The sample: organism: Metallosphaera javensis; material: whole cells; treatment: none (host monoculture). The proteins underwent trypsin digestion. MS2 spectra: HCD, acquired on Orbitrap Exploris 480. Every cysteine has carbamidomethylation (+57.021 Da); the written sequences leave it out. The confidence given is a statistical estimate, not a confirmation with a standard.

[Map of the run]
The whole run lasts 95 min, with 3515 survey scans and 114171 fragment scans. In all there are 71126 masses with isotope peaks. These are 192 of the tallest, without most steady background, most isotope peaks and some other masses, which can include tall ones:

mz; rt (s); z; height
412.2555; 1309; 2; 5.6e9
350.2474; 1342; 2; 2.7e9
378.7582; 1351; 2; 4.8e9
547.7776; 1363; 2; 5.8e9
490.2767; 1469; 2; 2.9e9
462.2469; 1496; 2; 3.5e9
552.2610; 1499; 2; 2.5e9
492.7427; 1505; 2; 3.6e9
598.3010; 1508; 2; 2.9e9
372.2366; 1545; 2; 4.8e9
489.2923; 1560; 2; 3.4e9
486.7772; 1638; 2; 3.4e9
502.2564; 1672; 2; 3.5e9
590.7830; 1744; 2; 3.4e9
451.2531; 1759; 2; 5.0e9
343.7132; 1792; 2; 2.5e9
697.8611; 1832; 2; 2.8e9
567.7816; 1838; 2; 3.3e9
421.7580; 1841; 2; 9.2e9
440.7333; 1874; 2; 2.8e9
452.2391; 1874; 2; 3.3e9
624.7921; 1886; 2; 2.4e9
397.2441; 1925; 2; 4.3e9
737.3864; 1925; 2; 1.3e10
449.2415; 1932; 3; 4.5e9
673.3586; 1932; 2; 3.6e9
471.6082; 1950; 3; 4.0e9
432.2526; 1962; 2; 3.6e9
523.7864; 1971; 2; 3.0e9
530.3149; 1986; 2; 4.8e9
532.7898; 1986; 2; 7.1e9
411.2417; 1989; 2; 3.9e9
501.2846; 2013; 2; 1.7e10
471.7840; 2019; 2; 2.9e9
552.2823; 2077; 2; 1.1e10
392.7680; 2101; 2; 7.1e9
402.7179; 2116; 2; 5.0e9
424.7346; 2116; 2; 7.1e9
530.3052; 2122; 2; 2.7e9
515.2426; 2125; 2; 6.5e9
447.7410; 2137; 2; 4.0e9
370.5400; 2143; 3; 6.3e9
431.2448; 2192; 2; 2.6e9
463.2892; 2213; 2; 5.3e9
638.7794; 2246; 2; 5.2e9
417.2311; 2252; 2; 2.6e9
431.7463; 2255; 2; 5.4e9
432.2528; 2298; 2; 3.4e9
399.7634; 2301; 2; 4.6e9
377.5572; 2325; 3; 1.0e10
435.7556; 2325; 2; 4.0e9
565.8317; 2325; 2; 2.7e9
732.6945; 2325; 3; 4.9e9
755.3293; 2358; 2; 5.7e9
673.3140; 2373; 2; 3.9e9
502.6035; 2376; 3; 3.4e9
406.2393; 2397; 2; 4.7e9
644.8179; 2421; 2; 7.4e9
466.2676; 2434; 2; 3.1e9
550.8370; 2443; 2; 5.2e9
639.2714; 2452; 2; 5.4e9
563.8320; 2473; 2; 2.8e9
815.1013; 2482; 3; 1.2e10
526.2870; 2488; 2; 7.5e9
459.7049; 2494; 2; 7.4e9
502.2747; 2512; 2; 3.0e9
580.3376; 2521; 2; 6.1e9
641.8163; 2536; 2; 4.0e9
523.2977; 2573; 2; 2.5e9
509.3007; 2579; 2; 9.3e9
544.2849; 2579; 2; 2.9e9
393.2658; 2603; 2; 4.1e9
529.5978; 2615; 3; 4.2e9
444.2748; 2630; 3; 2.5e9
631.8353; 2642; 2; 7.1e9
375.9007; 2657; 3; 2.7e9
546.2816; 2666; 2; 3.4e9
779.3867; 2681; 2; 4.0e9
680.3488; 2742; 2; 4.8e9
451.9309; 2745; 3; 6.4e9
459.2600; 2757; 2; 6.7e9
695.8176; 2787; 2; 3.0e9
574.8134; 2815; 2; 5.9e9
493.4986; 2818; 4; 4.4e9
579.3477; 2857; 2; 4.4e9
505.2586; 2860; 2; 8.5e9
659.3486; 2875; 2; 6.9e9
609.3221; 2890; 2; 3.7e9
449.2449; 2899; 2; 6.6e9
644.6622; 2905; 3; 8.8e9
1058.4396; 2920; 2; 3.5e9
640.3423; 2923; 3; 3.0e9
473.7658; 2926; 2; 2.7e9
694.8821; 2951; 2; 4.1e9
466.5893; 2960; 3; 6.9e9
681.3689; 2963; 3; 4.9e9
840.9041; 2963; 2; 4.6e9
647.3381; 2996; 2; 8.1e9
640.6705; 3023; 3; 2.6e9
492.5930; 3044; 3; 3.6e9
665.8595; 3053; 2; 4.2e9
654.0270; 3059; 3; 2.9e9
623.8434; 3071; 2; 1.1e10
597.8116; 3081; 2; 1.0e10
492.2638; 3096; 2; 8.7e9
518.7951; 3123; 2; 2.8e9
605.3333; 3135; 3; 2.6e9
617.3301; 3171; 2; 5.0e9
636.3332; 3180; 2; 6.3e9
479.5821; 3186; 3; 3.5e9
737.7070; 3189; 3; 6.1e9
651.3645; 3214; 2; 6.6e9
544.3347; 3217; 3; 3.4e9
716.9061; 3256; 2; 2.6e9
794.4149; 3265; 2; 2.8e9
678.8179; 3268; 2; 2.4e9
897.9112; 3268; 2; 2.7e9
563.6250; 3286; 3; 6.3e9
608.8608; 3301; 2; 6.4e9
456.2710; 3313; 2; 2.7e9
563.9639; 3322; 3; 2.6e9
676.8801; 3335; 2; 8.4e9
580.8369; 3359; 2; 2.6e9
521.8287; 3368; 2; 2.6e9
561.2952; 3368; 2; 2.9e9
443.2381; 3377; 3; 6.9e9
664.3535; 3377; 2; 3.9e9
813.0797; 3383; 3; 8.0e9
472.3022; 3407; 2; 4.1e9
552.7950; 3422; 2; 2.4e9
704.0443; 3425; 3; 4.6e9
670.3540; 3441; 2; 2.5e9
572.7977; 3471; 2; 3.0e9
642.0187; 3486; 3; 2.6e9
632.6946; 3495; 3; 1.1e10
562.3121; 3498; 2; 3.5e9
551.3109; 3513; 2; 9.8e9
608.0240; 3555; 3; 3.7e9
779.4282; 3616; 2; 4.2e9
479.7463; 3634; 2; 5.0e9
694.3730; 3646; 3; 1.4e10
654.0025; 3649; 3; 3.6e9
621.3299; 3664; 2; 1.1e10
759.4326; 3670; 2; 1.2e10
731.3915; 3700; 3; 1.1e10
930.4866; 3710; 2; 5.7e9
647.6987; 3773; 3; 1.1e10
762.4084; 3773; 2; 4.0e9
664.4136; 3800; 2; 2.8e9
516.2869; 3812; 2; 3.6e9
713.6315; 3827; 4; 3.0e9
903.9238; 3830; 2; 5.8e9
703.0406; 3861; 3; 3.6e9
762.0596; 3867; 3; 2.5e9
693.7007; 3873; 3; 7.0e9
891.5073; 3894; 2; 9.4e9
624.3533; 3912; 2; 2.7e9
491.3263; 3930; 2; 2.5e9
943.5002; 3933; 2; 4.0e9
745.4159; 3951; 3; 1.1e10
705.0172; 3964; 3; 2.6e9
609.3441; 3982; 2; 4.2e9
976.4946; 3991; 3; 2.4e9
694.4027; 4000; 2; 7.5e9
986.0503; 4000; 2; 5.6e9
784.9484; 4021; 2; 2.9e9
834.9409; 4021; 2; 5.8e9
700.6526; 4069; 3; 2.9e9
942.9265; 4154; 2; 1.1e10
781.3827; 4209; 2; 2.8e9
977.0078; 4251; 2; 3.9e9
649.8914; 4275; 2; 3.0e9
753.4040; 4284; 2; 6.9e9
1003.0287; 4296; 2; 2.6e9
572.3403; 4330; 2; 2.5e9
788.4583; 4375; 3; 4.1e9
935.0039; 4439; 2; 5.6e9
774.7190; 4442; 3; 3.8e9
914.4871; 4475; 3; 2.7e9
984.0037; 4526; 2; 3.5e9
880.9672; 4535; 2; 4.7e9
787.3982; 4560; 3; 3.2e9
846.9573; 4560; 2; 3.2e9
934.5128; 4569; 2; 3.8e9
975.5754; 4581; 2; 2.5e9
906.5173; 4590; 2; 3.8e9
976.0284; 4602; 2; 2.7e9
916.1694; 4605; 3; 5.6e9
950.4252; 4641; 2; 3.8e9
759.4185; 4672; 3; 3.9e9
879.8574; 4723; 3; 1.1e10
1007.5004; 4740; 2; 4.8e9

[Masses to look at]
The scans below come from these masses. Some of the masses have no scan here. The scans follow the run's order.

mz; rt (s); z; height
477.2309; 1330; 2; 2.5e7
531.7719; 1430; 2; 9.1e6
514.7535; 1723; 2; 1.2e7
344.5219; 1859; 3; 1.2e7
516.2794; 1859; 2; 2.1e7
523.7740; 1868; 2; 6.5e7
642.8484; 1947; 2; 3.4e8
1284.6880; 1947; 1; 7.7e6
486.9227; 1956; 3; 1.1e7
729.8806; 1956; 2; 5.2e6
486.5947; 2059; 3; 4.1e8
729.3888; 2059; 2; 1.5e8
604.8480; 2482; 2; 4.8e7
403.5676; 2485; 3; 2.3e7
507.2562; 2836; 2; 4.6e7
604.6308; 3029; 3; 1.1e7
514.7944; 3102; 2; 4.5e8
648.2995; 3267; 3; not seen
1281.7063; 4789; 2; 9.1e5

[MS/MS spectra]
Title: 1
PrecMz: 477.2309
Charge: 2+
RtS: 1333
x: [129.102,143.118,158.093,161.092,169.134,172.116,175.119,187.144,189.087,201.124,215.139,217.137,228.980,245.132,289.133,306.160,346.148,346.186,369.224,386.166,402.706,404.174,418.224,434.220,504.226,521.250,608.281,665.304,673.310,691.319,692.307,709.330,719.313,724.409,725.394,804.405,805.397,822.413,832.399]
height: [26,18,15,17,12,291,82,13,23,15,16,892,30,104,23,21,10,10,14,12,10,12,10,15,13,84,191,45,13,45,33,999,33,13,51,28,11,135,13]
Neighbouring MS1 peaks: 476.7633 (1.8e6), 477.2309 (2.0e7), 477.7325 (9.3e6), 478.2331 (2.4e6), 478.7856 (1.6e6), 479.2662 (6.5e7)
Peak labels: {"y1-NH3": 158.093, "int TS-CO": 161.092, "y1": 175.119, "int IT-CO": 187.144, "int TS": 189.087, "int IT": 215.139, "a2": 217.137, "b2": 245.132, "y2-NH3": 289.133, "y2": 306.160, "y7-H2O^2+": 402.706, "y3": 434.220, "y4-NH3": 504.226, "y4": 521.250, "y5": 608.281, "y6-H2O": 691.319, "y6-NH3": 692.307, "y6": 709.330, "y7-H2O": 804.405, "y7": 822.413}
Leading candidate: MITSSQMR (very strong)

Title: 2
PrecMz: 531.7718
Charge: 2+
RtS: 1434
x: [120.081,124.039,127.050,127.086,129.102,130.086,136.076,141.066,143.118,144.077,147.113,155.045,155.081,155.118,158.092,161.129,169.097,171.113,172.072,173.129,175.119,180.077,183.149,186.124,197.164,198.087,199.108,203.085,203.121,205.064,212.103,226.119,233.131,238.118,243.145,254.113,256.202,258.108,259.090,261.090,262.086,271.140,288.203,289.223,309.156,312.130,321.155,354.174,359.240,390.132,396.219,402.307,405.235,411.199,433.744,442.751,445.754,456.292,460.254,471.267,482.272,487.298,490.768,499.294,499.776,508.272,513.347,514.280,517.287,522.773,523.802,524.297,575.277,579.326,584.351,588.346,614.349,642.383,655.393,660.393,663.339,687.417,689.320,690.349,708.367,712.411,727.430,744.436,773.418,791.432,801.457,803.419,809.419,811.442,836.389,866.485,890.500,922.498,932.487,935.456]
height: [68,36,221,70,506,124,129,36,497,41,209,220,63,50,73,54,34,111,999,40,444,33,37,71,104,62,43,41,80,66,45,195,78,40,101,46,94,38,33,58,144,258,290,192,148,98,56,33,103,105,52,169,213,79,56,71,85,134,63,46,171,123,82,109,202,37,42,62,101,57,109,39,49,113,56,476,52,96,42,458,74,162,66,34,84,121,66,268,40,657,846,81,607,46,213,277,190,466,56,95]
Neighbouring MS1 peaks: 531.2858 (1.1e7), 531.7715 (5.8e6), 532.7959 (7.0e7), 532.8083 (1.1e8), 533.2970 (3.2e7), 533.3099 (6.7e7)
Peak labels: {"y1-NH3": 158.092, "y1": 175.119, "b3-CH4SO": 198.087, "b3": 262.086, "y2": 288.203, "b5-CH4SO": 312.130, "y3": 359.240, "b6-CH4SO": 411.199, "y4": 487.298, "parent-CH4SO^2+": 499.776, "y5": 588.346, "y6": 687.417, "y7": 744.436, "y8": 801.457}
Leading candidate: GGM[Oxidation]GGVTQALR (very strong)

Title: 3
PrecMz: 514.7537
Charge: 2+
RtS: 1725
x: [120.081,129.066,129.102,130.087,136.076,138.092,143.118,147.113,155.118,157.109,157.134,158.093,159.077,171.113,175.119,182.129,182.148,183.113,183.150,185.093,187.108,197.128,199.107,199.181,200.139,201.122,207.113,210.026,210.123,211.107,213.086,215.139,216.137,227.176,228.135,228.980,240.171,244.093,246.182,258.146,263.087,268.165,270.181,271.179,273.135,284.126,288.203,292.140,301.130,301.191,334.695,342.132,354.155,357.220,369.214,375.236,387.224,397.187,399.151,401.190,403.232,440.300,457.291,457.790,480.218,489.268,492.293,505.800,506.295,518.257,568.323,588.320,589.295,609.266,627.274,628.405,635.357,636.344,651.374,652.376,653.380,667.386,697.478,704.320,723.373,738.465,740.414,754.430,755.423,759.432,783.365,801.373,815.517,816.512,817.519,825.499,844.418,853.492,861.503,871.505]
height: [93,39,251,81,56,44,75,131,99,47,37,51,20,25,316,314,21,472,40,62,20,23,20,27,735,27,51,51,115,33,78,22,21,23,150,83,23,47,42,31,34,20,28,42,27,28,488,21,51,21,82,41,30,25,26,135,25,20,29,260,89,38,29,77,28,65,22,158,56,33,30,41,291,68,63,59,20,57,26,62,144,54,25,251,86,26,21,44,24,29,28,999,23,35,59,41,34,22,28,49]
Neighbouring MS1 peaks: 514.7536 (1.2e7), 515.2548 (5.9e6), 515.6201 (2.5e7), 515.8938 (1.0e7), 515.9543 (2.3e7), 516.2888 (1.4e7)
Peak labels: {"y1-H2O": 157.109, "y1-NH3": 158.093, "y1": 175.119, "int PD-CO": 185.093, "int VP": 197.128, "a2": 200.139, "b2-H2O": 210.123, "b2-NH3": 211.107, "int PD": 213.086, "b2": 228.135, "y2-NH3": 271.179, "int PDA": 284.126, "y2": 288.203, "int PDAD": 399.151, "y7^2+": 401.190, "y3": 403.232, "y4": 518.257, "y5": 589.295, "y6": 704.320, "y7-H2O": 783.365, "y7": 801.373}
Leading candidate: QVPDADDLR (very strong)

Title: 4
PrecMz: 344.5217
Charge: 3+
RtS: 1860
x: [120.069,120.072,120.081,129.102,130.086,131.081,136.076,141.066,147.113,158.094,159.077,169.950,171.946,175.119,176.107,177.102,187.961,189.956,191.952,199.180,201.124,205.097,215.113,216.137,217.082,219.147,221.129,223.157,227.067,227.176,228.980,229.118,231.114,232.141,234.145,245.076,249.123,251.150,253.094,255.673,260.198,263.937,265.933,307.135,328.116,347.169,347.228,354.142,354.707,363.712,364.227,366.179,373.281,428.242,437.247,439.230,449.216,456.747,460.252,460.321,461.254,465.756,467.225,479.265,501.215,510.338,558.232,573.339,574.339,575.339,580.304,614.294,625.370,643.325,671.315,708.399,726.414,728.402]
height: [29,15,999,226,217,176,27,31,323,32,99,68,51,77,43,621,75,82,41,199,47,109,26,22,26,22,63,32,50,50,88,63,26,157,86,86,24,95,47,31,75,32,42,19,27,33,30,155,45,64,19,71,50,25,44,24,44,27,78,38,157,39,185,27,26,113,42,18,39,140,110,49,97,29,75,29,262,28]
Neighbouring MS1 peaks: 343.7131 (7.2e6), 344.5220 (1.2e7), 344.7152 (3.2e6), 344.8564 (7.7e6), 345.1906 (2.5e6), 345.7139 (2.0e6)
Peak labels: {"imm. F": 120.081, "y1-H2O": 129.102, "y1-NH3": 130.086, "a2": 131.081, "b2-H2O": 141.066, "y1": 147.113, "b2": 159.077, "y4^2+": 255.673, "y2": 260.198, "int TDH": 354.142, "y6-H2O^2+": 354.707, "y6^2+": 363.712, "int DHL": 366.179, "y3": 373.281, "y7-H2O^2+": 428.242, "y7^2+": 437.247, "y8-H2O^2+": 456.747, "y8^2+": 465.756, "int TDHL": 467.225, "int DHLI": 479.265, "y4": 510.338, "y5": 625.370, "y6-H2O": 708.399, "y6": 726.414}
Leading candidate: TGFTDHLIK (very strong)

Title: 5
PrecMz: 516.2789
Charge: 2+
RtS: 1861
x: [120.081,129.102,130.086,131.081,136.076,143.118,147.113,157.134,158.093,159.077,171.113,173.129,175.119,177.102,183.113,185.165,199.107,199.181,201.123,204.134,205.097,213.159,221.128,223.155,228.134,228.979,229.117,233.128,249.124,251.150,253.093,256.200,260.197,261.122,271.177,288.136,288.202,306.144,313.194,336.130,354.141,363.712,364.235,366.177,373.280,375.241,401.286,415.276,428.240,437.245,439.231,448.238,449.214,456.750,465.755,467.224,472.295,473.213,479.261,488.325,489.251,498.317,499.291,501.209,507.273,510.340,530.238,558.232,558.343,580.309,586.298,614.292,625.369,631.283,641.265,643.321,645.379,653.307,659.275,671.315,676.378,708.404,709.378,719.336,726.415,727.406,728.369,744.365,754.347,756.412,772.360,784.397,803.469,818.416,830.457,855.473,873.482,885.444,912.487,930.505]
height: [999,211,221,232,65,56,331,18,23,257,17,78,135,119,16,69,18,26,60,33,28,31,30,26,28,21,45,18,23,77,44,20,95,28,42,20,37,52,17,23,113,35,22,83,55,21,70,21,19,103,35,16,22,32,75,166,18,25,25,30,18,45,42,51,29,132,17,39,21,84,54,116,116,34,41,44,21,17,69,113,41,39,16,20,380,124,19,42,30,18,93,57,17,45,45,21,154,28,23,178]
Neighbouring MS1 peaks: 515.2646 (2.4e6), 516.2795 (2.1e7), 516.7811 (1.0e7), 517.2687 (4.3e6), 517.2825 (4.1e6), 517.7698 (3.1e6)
Same neutral mass as scan 4, in a different charge state and at about the same time. Recurring here: scan 4's y2, y3, y4, y5, y6, y6^2+, y7^2+ and y8^2+.
Peak labels: {"imm. F": 120.081, "y1-H2O": 129.102, "y1-NH3": 130.086, "a2": 131.081, "y1": 147.113, "b2": 159.077, "int GF-CO": 177.102, "int GF": 205.097, "int FT-CO": 221.128, "int HL-CO": 223.155, "int FT": 249.124, "int HL": 251.150, "int DH": 253.093, "y2": 260.197, "b3-H2O": 288.136, "b3": 306.144, "int TDH-H2O": 336.130, "int TDH": 354.141, "y6^2+": 363.712, "int HLI": 364.235, "int DHL": 366.177, "y3": 373.280, "y7-H2O^2+": 428.240, "y7^2+": 437.245, "y8-H2O^2+": 456.750, "y8^2+": 465.755, "int TDHL": 467.224, "int DHLI": 479.261, "int FTDH": 501.209, "parent-H2O^2+": 507.273, "y4": 510.340, "y5": 625.369, "a6": 631.283, "b6-H2O": 641.265, "b6": 659.275, "y6-H2O": 708.404, "y6": 726.415, "a7": 744.365, "b7-H2O": 754.347, "b7": 772.360, "y7-H2O": 855.473, "y7": 873.482, "b8": 885.444, "y8-H2O": 912.487, "y8": 930.505}
Leading candidate: TGFTDHLIK (very strong)

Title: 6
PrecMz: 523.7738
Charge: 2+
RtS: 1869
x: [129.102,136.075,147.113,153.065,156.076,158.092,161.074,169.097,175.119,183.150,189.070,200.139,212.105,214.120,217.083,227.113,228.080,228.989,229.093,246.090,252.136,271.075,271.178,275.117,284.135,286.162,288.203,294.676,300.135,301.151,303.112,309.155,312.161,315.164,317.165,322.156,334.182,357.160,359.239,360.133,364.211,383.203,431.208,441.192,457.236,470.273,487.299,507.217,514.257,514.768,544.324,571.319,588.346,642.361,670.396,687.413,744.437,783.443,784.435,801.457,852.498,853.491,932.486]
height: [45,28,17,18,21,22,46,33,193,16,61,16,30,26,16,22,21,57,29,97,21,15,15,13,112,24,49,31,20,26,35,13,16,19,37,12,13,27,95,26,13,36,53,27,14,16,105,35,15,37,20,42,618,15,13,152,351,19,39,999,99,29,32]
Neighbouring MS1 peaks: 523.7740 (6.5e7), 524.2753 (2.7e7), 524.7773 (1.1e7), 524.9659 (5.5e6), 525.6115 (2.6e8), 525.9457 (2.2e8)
Against scan 2, the neutral mass is about 16.00 Da lighter. Shared peaks include scan 2's y1, y2, y3, y4, y5, y6, y7 and y8. Shifted by that mass: scan 2's b3 to 246.090.
Peak labels: {"y1-NH3": 158.092, "int GM-CO": 161.074, "y1": 175.119, "int GM": 189.070, "int GGV": 214.120, "b3-H2O": 228.080, "b3": 246.090, "y2-NH3": 271.178, "a4": 275.117, "y5-NH3^2+": 286.162, "y2": 288.203, "y5^2+": 294.676, "int TQA": 301.151, "b4": 303.112, "int GGVT": 315.164, "y3": 359.239, "b5": 360.133, "y7-NH3^2+": 364.211, "b6-H2O": 441.192, "y4-NH3": 470.273, "y4": 487.299, "parent-H2O^2+": 514.768, "y5-NH3": 571.319, "y5": 588.346, "y6": 687.413, "y7": 744.437, "y8-H2O": 783.443, "y8-NH3": 784.435, "y8": 801.457}
Leading candidate: GGMGGVTQALR (very strong)

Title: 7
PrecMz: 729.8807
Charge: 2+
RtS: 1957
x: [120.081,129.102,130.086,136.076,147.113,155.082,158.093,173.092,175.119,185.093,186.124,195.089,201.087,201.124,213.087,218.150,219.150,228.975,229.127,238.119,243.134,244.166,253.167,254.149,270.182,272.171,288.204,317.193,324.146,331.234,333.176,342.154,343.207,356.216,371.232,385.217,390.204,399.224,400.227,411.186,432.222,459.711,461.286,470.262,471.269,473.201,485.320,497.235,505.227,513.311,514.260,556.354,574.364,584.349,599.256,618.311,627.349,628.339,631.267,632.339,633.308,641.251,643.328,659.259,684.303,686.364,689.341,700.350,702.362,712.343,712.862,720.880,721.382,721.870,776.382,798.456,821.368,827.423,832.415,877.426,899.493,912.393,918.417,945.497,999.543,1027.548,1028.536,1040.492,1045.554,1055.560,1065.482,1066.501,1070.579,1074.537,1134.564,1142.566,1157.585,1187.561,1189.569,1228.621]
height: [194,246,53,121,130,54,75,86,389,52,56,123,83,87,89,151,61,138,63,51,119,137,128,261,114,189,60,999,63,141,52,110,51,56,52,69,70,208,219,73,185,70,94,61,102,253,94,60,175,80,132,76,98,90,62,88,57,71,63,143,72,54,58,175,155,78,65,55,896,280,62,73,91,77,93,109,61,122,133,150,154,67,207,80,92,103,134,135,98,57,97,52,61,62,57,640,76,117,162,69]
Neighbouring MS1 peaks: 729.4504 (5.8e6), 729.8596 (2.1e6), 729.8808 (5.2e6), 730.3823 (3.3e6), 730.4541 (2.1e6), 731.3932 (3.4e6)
Peak labels: {"y1-NH3": 158.093, "y1": 175.119, "y2-NH3": 229.127, "b2-NH3": 253.167, "y3": 317.193, "b3": 385.217, "y4": 432.222, "b4-NH3": 497.235, "b4": 514.260, "b5": 627.349, "y6": 632.339, "parent-H2O^2+": 720.880, "parent-NH3^2+": 721.382, "b7": 827.423, "y8": 832.415, "y9": 945.497, "a9": 999.543, "b9": 1027.548, "y10": 1074.537, "b10": 1142.566, "y11": 1189.569}
Leading candidate: LRDEIAESLN[Deamidated]AAR (very strong)

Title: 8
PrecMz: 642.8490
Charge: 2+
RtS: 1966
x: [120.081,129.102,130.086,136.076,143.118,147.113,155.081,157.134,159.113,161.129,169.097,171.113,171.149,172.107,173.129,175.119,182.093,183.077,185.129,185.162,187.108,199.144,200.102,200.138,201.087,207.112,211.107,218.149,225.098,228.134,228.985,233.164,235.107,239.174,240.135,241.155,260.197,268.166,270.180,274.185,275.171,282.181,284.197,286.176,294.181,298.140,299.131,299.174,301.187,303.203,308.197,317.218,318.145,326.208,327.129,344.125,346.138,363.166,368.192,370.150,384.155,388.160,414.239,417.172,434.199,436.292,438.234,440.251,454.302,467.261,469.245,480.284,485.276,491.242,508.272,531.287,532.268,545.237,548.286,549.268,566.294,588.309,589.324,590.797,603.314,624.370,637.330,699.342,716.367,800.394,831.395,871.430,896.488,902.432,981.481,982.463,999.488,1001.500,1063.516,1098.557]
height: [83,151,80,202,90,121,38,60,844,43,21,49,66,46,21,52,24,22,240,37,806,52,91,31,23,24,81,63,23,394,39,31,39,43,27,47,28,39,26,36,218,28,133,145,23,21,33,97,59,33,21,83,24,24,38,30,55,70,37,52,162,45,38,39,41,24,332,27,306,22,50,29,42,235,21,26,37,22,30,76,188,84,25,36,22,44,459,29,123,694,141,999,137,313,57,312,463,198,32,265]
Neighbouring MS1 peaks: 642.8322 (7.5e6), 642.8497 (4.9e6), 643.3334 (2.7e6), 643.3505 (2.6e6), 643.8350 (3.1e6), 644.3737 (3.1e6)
Peak labels: {"a2": 157.134, "y1": 175.119, "b2": 185.129, "y2": 274.185, "b3": 284.197, "b5-H2O": 436.292, "b5": 454.302, "y5": 531.287, "y6": 588.309, "y7-NH3": 699.342, "y7": 716.367, "y8": 831.395, "y9": 902.432, "y10": 1001.500}
Leading candidate: LAVVADQGGAEVR (very strong)

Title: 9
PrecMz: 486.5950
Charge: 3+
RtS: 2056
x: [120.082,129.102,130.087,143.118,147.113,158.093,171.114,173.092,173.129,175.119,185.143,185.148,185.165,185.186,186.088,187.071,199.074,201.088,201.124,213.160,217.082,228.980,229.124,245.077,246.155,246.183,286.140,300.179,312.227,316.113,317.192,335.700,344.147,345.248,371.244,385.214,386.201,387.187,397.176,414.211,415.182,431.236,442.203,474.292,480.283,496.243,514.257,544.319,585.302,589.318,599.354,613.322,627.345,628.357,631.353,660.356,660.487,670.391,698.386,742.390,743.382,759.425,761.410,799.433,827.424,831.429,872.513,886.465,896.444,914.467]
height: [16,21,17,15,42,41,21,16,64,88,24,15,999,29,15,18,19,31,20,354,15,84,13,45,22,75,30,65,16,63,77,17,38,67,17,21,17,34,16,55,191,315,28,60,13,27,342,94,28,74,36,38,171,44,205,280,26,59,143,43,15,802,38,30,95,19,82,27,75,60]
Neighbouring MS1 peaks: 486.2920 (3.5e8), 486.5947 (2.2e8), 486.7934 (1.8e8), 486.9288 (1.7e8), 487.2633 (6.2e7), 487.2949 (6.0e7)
Compared with scan 7, the neutral mass is about 0.98 Da lighter. Shared peaks include scan 7's b3, b4, b5, b7, y1 and y3. Moved by the same mass: that scan's y4 to 431.236, y6 to 631.353, y8 to 831.429.
Peak labels: {"y1-NH3": 158.093, "y1": 175.119, "y2": 246.155, "y3": 317.192, "b3": 385.214, "int SLNA": 386.201, "b7^2+": 414.211, "y4": 431.236, "b4-H2O": 496.243, "b4": 514.257, "y5": 544.319, "a5": 599.354, "b5": 627.345, "y6": 631.353, "a6": 670.391, "b6": 698.386, "y7-H2O": 742.390, "a7": 799.433, "b7": 827.424, "y8": 831.429, "a8": 886.465, "b8-H2O": 896.444, "b8": 914.467}
Leading candidate: LRDEIAESLNAAR (very strong)
Looks chimeric with: VIVADEVVK, charge 2, m/z 486.29; its peaks: y1 147.113, b2 213.160, y2 246.183, b3 312.227, y3 345.248, y4 474.292, y5 589.318, y6 660.356, y7 759.425, y8 872.513

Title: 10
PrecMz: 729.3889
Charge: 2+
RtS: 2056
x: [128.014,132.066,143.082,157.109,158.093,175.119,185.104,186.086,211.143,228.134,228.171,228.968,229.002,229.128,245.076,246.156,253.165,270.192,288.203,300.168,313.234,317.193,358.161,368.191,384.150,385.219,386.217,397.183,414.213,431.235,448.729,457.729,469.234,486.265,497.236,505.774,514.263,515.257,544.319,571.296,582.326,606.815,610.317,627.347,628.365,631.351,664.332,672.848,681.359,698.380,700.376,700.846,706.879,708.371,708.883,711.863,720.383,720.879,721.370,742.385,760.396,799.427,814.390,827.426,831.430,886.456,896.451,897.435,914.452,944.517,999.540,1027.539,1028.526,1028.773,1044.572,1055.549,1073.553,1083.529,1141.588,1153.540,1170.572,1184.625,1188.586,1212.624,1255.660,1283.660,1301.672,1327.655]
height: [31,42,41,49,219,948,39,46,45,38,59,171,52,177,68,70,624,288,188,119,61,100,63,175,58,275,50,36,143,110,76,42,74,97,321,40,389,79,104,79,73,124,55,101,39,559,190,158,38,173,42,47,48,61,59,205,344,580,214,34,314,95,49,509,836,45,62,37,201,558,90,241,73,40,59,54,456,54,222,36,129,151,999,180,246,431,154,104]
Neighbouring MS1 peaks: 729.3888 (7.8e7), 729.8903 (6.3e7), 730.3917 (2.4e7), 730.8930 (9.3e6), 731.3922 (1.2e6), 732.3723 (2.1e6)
The same neutral mass as scan 9, in a different charge state and at about the same time. Recurring here: that scan's b8, y1, y2, y3, y4, y5, y6 and y8.
Peak labels: {"int AA": 143.082, "y1-H2O": 157.109, "y1-NH3": 158.093, "y1": 175.119, "int NA": 186.086, "int LN": 228.134, "y2-NH3": 229.128, "int DE": 245.076, "y2": 246.156, "b2-NH3": 253.165, "b2": 270.192, "y3-NH3": 300.168, "y3": 317.193, "int DEI": 358.161, "b3-NH3": 368.191, "b3": 385.219, "b7^2+": 414.213, "y4": 431.235, "b8-H2O^2+": 448.729, "b8^2+": 457.729, "a4": 486.265, "b4-NH3": 497.236, "b4": 514.263, "y5": 544.319, "b10^2+": 571.296, "b11^2+": 606.815, "b5-NH3": 610.317, "b5": 627.347, "y6": 631.351, "y12-NH3^2+": 664.332, "y12^2+": 672.848, "b6-NH3": 681.359, "b6": 698.380, "parent-H2O^2+": 720.383, "parent-NH3^2+": 720.879, "y7-H2O": 742.385, "y7": 760.396, "a7": 799.427, "b7": 827.426, "y8": 831.430, "b8-H2O": 896.451, "b8-NH3": 897.435, "b8": 914.452, "y9": 944.517, "a9": 999.540, "b9": 1027.539, "y10-H2O": 1055.549, "y10": 1073.553, "b10": 1141.588, "y11-H2O": 1170.572, "a11": 1184.625, "y11": 1188.586, "b11": 1212.624, "a12": 1255.660, "b12": 1283.660, "y12-NH3": 1327.655}
Leading candidate: LRDEIAESLNAAR (very strong)

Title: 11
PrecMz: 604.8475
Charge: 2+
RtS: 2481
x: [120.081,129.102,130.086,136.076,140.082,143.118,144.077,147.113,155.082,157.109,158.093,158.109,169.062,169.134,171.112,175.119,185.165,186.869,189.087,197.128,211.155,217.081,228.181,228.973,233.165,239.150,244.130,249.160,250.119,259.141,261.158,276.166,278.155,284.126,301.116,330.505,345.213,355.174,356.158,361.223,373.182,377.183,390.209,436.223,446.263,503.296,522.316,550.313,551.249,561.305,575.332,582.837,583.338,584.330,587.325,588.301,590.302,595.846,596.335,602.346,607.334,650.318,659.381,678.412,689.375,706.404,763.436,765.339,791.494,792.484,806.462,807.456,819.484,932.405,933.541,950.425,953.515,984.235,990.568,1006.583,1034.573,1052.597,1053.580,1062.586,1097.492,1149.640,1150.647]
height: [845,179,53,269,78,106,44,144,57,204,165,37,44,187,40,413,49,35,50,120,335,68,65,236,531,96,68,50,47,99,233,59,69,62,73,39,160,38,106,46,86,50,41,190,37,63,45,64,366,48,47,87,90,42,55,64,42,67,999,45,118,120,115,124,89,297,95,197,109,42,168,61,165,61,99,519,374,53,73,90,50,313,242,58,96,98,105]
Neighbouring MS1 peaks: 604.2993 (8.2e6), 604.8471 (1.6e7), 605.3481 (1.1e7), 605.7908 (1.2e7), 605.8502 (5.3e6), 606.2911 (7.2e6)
Peak labels: {"imm. F": 120.081, "y1-H2O": 157.109, "y1-NH3": 158.093, "y1": 175.119, "a2": 228.181, "b2-NH3": 239.150, "y2-NH3": 259.141, "y2": 276.166, "y3-NH3": 373.182, "y3": 390.209, "y4": 503.296, "a4": 522.316, "b4": 550.313, "b5-NH3": 590.302, "parent-H2O^2+": 595.846, "parent-NH3^2+": 596.335, "b5": 607.334, "y6": 659.381, "a6": 678.412, "b6-NH3": 689.375, "b6": 706.404, "a7": 791.494, "y7": 806.462, "b7": 819.484, "b8": 933.541, "y8": 953.515, "a9": 1006.583, "b9": 1034.573, "y9": 1052.597}
Leading candidate: RVFFGVLNTR (very strong)
Looks chimeric with: IFGQDVDGTMK, charge 2, m/z 605.79; its peaks: y1 147.113, b2 261.158, y2 278.155, y4 436.223, y5 551.249, y6 650.318, y7 765.339, y9 950.425, y10 1097.492

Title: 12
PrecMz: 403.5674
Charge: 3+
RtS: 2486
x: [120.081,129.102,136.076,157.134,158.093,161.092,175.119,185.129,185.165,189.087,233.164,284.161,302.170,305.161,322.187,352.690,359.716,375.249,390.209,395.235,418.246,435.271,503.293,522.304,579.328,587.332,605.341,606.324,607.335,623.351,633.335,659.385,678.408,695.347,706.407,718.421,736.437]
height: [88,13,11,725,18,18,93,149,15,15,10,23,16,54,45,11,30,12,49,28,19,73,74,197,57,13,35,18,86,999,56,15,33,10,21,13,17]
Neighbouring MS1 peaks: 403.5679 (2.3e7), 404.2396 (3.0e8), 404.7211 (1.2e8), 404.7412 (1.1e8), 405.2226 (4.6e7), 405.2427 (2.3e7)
The same neutral mass as scan 11, at another charge and at about the same time. The peaks in common include that scan's b5, b6, y1, y3, y4 and y6.
Peak labels: {"b2-NH3^2+": 120.081, "y1-NH3": 158.093, "y1": 175.119, "a3": 375.249, "y3": 390.209, "y4": 503.293, "b5": 607.335, "y6": 659.385, "a6": 678.408, "b6": 706.407}
Leading candidate: RVFFGVLNTR (strong)

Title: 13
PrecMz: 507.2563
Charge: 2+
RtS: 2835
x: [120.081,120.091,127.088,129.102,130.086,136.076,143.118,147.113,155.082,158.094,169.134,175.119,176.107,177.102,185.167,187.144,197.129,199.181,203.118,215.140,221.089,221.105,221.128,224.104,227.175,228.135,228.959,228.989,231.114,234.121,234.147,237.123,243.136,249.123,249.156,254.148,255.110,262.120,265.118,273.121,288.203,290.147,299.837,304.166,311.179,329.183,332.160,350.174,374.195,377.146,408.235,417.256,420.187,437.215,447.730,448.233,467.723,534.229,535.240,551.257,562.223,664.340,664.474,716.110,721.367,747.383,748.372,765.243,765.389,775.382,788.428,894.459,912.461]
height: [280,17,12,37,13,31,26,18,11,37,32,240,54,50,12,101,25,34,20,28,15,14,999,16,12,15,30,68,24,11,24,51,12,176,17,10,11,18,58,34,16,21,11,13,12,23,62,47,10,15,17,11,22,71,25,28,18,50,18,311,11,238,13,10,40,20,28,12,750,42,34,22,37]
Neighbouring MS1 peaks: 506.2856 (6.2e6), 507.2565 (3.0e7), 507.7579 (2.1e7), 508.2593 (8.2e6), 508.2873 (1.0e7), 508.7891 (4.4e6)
Peak labels: {"imm. F": 120.081, "y1-NH3": 158.094, "y1": 175.119, "int TI-CO": 187.144, "int TI-H2O": 197.129, "int TI": 215.140, "a2": 221.128, "int IN": 228.135, "b2-H2O": 231.114, "b2": 249.123, "int NF": 262.120, "y2-NH3": 273.121, "y2": 290.147, "int TIN": 329.183, "b3-H2O": 332.160, "b3": 350.174, "y6-H2O^2+": 374.195, "int NFD": 377.146, "y3-NH3": 420.187, "y3": 437.215, "y7-H2O^2+": 447.730, "y7-H2O^2+ isotope": 448.233, "y4-NH3": 534.229, "y4": 551.257, "y5": 664.340, "y6-H2O": 747.383, "y6": 765.389, "y7": 912.461}
Leading candidate: TFTINFDR (very strong)

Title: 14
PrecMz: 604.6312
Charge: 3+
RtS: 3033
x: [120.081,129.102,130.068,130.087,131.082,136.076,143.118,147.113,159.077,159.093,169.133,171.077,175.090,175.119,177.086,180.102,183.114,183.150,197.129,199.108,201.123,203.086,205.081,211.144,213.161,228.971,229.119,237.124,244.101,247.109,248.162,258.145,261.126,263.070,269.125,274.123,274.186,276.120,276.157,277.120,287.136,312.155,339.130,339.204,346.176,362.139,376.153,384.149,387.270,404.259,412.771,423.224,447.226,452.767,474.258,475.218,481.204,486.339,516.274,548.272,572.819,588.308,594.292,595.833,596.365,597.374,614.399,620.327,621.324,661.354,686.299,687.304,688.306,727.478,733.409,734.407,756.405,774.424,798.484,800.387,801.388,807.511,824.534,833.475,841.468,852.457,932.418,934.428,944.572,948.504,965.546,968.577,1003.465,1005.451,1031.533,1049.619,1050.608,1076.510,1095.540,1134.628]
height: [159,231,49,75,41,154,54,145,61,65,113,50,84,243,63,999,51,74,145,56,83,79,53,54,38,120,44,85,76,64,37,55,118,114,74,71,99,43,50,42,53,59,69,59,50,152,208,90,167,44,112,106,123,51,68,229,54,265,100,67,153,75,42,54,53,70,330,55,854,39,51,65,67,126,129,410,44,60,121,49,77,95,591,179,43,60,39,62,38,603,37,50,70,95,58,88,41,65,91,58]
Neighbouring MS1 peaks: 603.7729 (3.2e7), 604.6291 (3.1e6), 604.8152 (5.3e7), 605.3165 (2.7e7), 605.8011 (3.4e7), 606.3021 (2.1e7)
Peak labels: none
Leading candidate: not identified

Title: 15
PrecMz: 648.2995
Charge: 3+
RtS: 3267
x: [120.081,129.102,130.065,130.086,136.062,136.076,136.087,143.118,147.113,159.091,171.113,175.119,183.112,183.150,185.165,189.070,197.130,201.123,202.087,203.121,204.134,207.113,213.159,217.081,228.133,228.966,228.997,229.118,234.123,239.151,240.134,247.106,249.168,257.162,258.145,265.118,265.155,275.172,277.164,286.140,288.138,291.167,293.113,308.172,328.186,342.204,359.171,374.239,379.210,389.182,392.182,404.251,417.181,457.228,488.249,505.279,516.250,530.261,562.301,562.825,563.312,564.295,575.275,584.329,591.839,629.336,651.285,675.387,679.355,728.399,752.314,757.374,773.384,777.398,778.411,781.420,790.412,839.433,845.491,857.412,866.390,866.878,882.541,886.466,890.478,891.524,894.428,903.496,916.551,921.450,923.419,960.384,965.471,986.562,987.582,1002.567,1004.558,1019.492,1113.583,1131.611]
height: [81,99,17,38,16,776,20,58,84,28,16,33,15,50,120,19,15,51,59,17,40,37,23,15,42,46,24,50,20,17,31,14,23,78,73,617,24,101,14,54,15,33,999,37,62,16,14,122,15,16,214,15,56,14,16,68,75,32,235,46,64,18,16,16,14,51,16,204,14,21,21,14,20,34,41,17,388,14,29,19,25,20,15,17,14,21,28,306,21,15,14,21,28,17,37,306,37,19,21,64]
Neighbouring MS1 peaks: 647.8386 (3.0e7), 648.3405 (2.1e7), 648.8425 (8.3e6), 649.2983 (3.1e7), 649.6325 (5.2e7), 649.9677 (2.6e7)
Peak labels: none
Leading candidate: no confident match
Some peaks fit a peptide that may have been co-isolated: YEVIDIGMVQK, charge 2, m/z 647.84; its peaks: y1 147.113, y2 275.172, b2 293.113, y3 374.239, b3 392.182, y4 505.279, y5 562.301, y6 675.387, y7 790.412, y8 903.496, y9 1002.567, y10 1131.611

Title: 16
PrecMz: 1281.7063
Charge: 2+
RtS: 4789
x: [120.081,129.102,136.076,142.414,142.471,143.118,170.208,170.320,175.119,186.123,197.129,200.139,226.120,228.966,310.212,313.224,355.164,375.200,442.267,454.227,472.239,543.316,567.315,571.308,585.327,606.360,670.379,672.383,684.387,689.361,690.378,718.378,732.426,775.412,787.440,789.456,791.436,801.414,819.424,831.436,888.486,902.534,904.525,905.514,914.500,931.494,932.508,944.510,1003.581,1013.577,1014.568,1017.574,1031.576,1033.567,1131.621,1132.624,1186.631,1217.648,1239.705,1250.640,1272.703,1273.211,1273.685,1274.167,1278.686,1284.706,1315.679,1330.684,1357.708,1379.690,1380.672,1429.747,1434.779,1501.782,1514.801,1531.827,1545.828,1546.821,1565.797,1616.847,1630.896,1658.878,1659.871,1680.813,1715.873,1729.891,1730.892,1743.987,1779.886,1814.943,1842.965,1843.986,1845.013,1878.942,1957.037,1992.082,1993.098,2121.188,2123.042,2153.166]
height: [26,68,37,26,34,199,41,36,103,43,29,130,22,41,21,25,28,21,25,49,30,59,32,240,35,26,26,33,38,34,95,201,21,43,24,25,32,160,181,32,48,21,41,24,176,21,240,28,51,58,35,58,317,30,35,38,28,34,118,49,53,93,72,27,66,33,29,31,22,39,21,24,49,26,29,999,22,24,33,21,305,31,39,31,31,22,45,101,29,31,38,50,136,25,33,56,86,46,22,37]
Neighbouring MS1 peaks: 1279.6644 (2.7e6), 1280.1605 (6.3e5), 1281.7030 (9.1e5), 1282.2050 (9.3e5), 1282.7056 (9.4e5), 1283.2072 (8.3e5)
Peak labels: none
Leading candidate: not identified

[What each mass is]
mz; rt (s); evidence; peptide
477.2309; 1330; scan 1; MITSSQMR
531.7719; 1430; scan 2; GGM[Oxidation]GGVTQALR
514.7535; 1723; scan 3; QVPDADDLR
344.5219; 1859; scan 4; TGFTDHLIK
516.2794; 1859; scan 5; TGFTDHLIK
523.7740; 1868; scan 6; GGMGGVTQALR
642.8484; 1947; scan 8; LAVVADQGGAEVR
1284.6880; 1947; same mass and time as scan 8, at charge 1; LAVVADQGGAEVR
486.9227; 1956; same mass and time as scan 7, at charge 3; LRDEIAESLN[Deamidated]AAR
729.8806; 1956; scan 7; LRDEIAESLN[Deamidated]AAR
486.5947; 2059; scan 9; LRDEIAESLNAAR
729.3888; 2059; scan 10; LRDEIAESLNAAR
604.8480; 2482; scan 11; RVFFGVLNTR
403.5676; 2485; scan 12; RVFFGVLNTR
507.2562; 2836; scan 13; TFTINFDR
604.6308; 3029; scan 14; unlabelled
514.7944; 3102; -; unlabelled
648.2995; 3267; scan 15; unlabelled
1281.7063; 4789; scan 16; unlabelled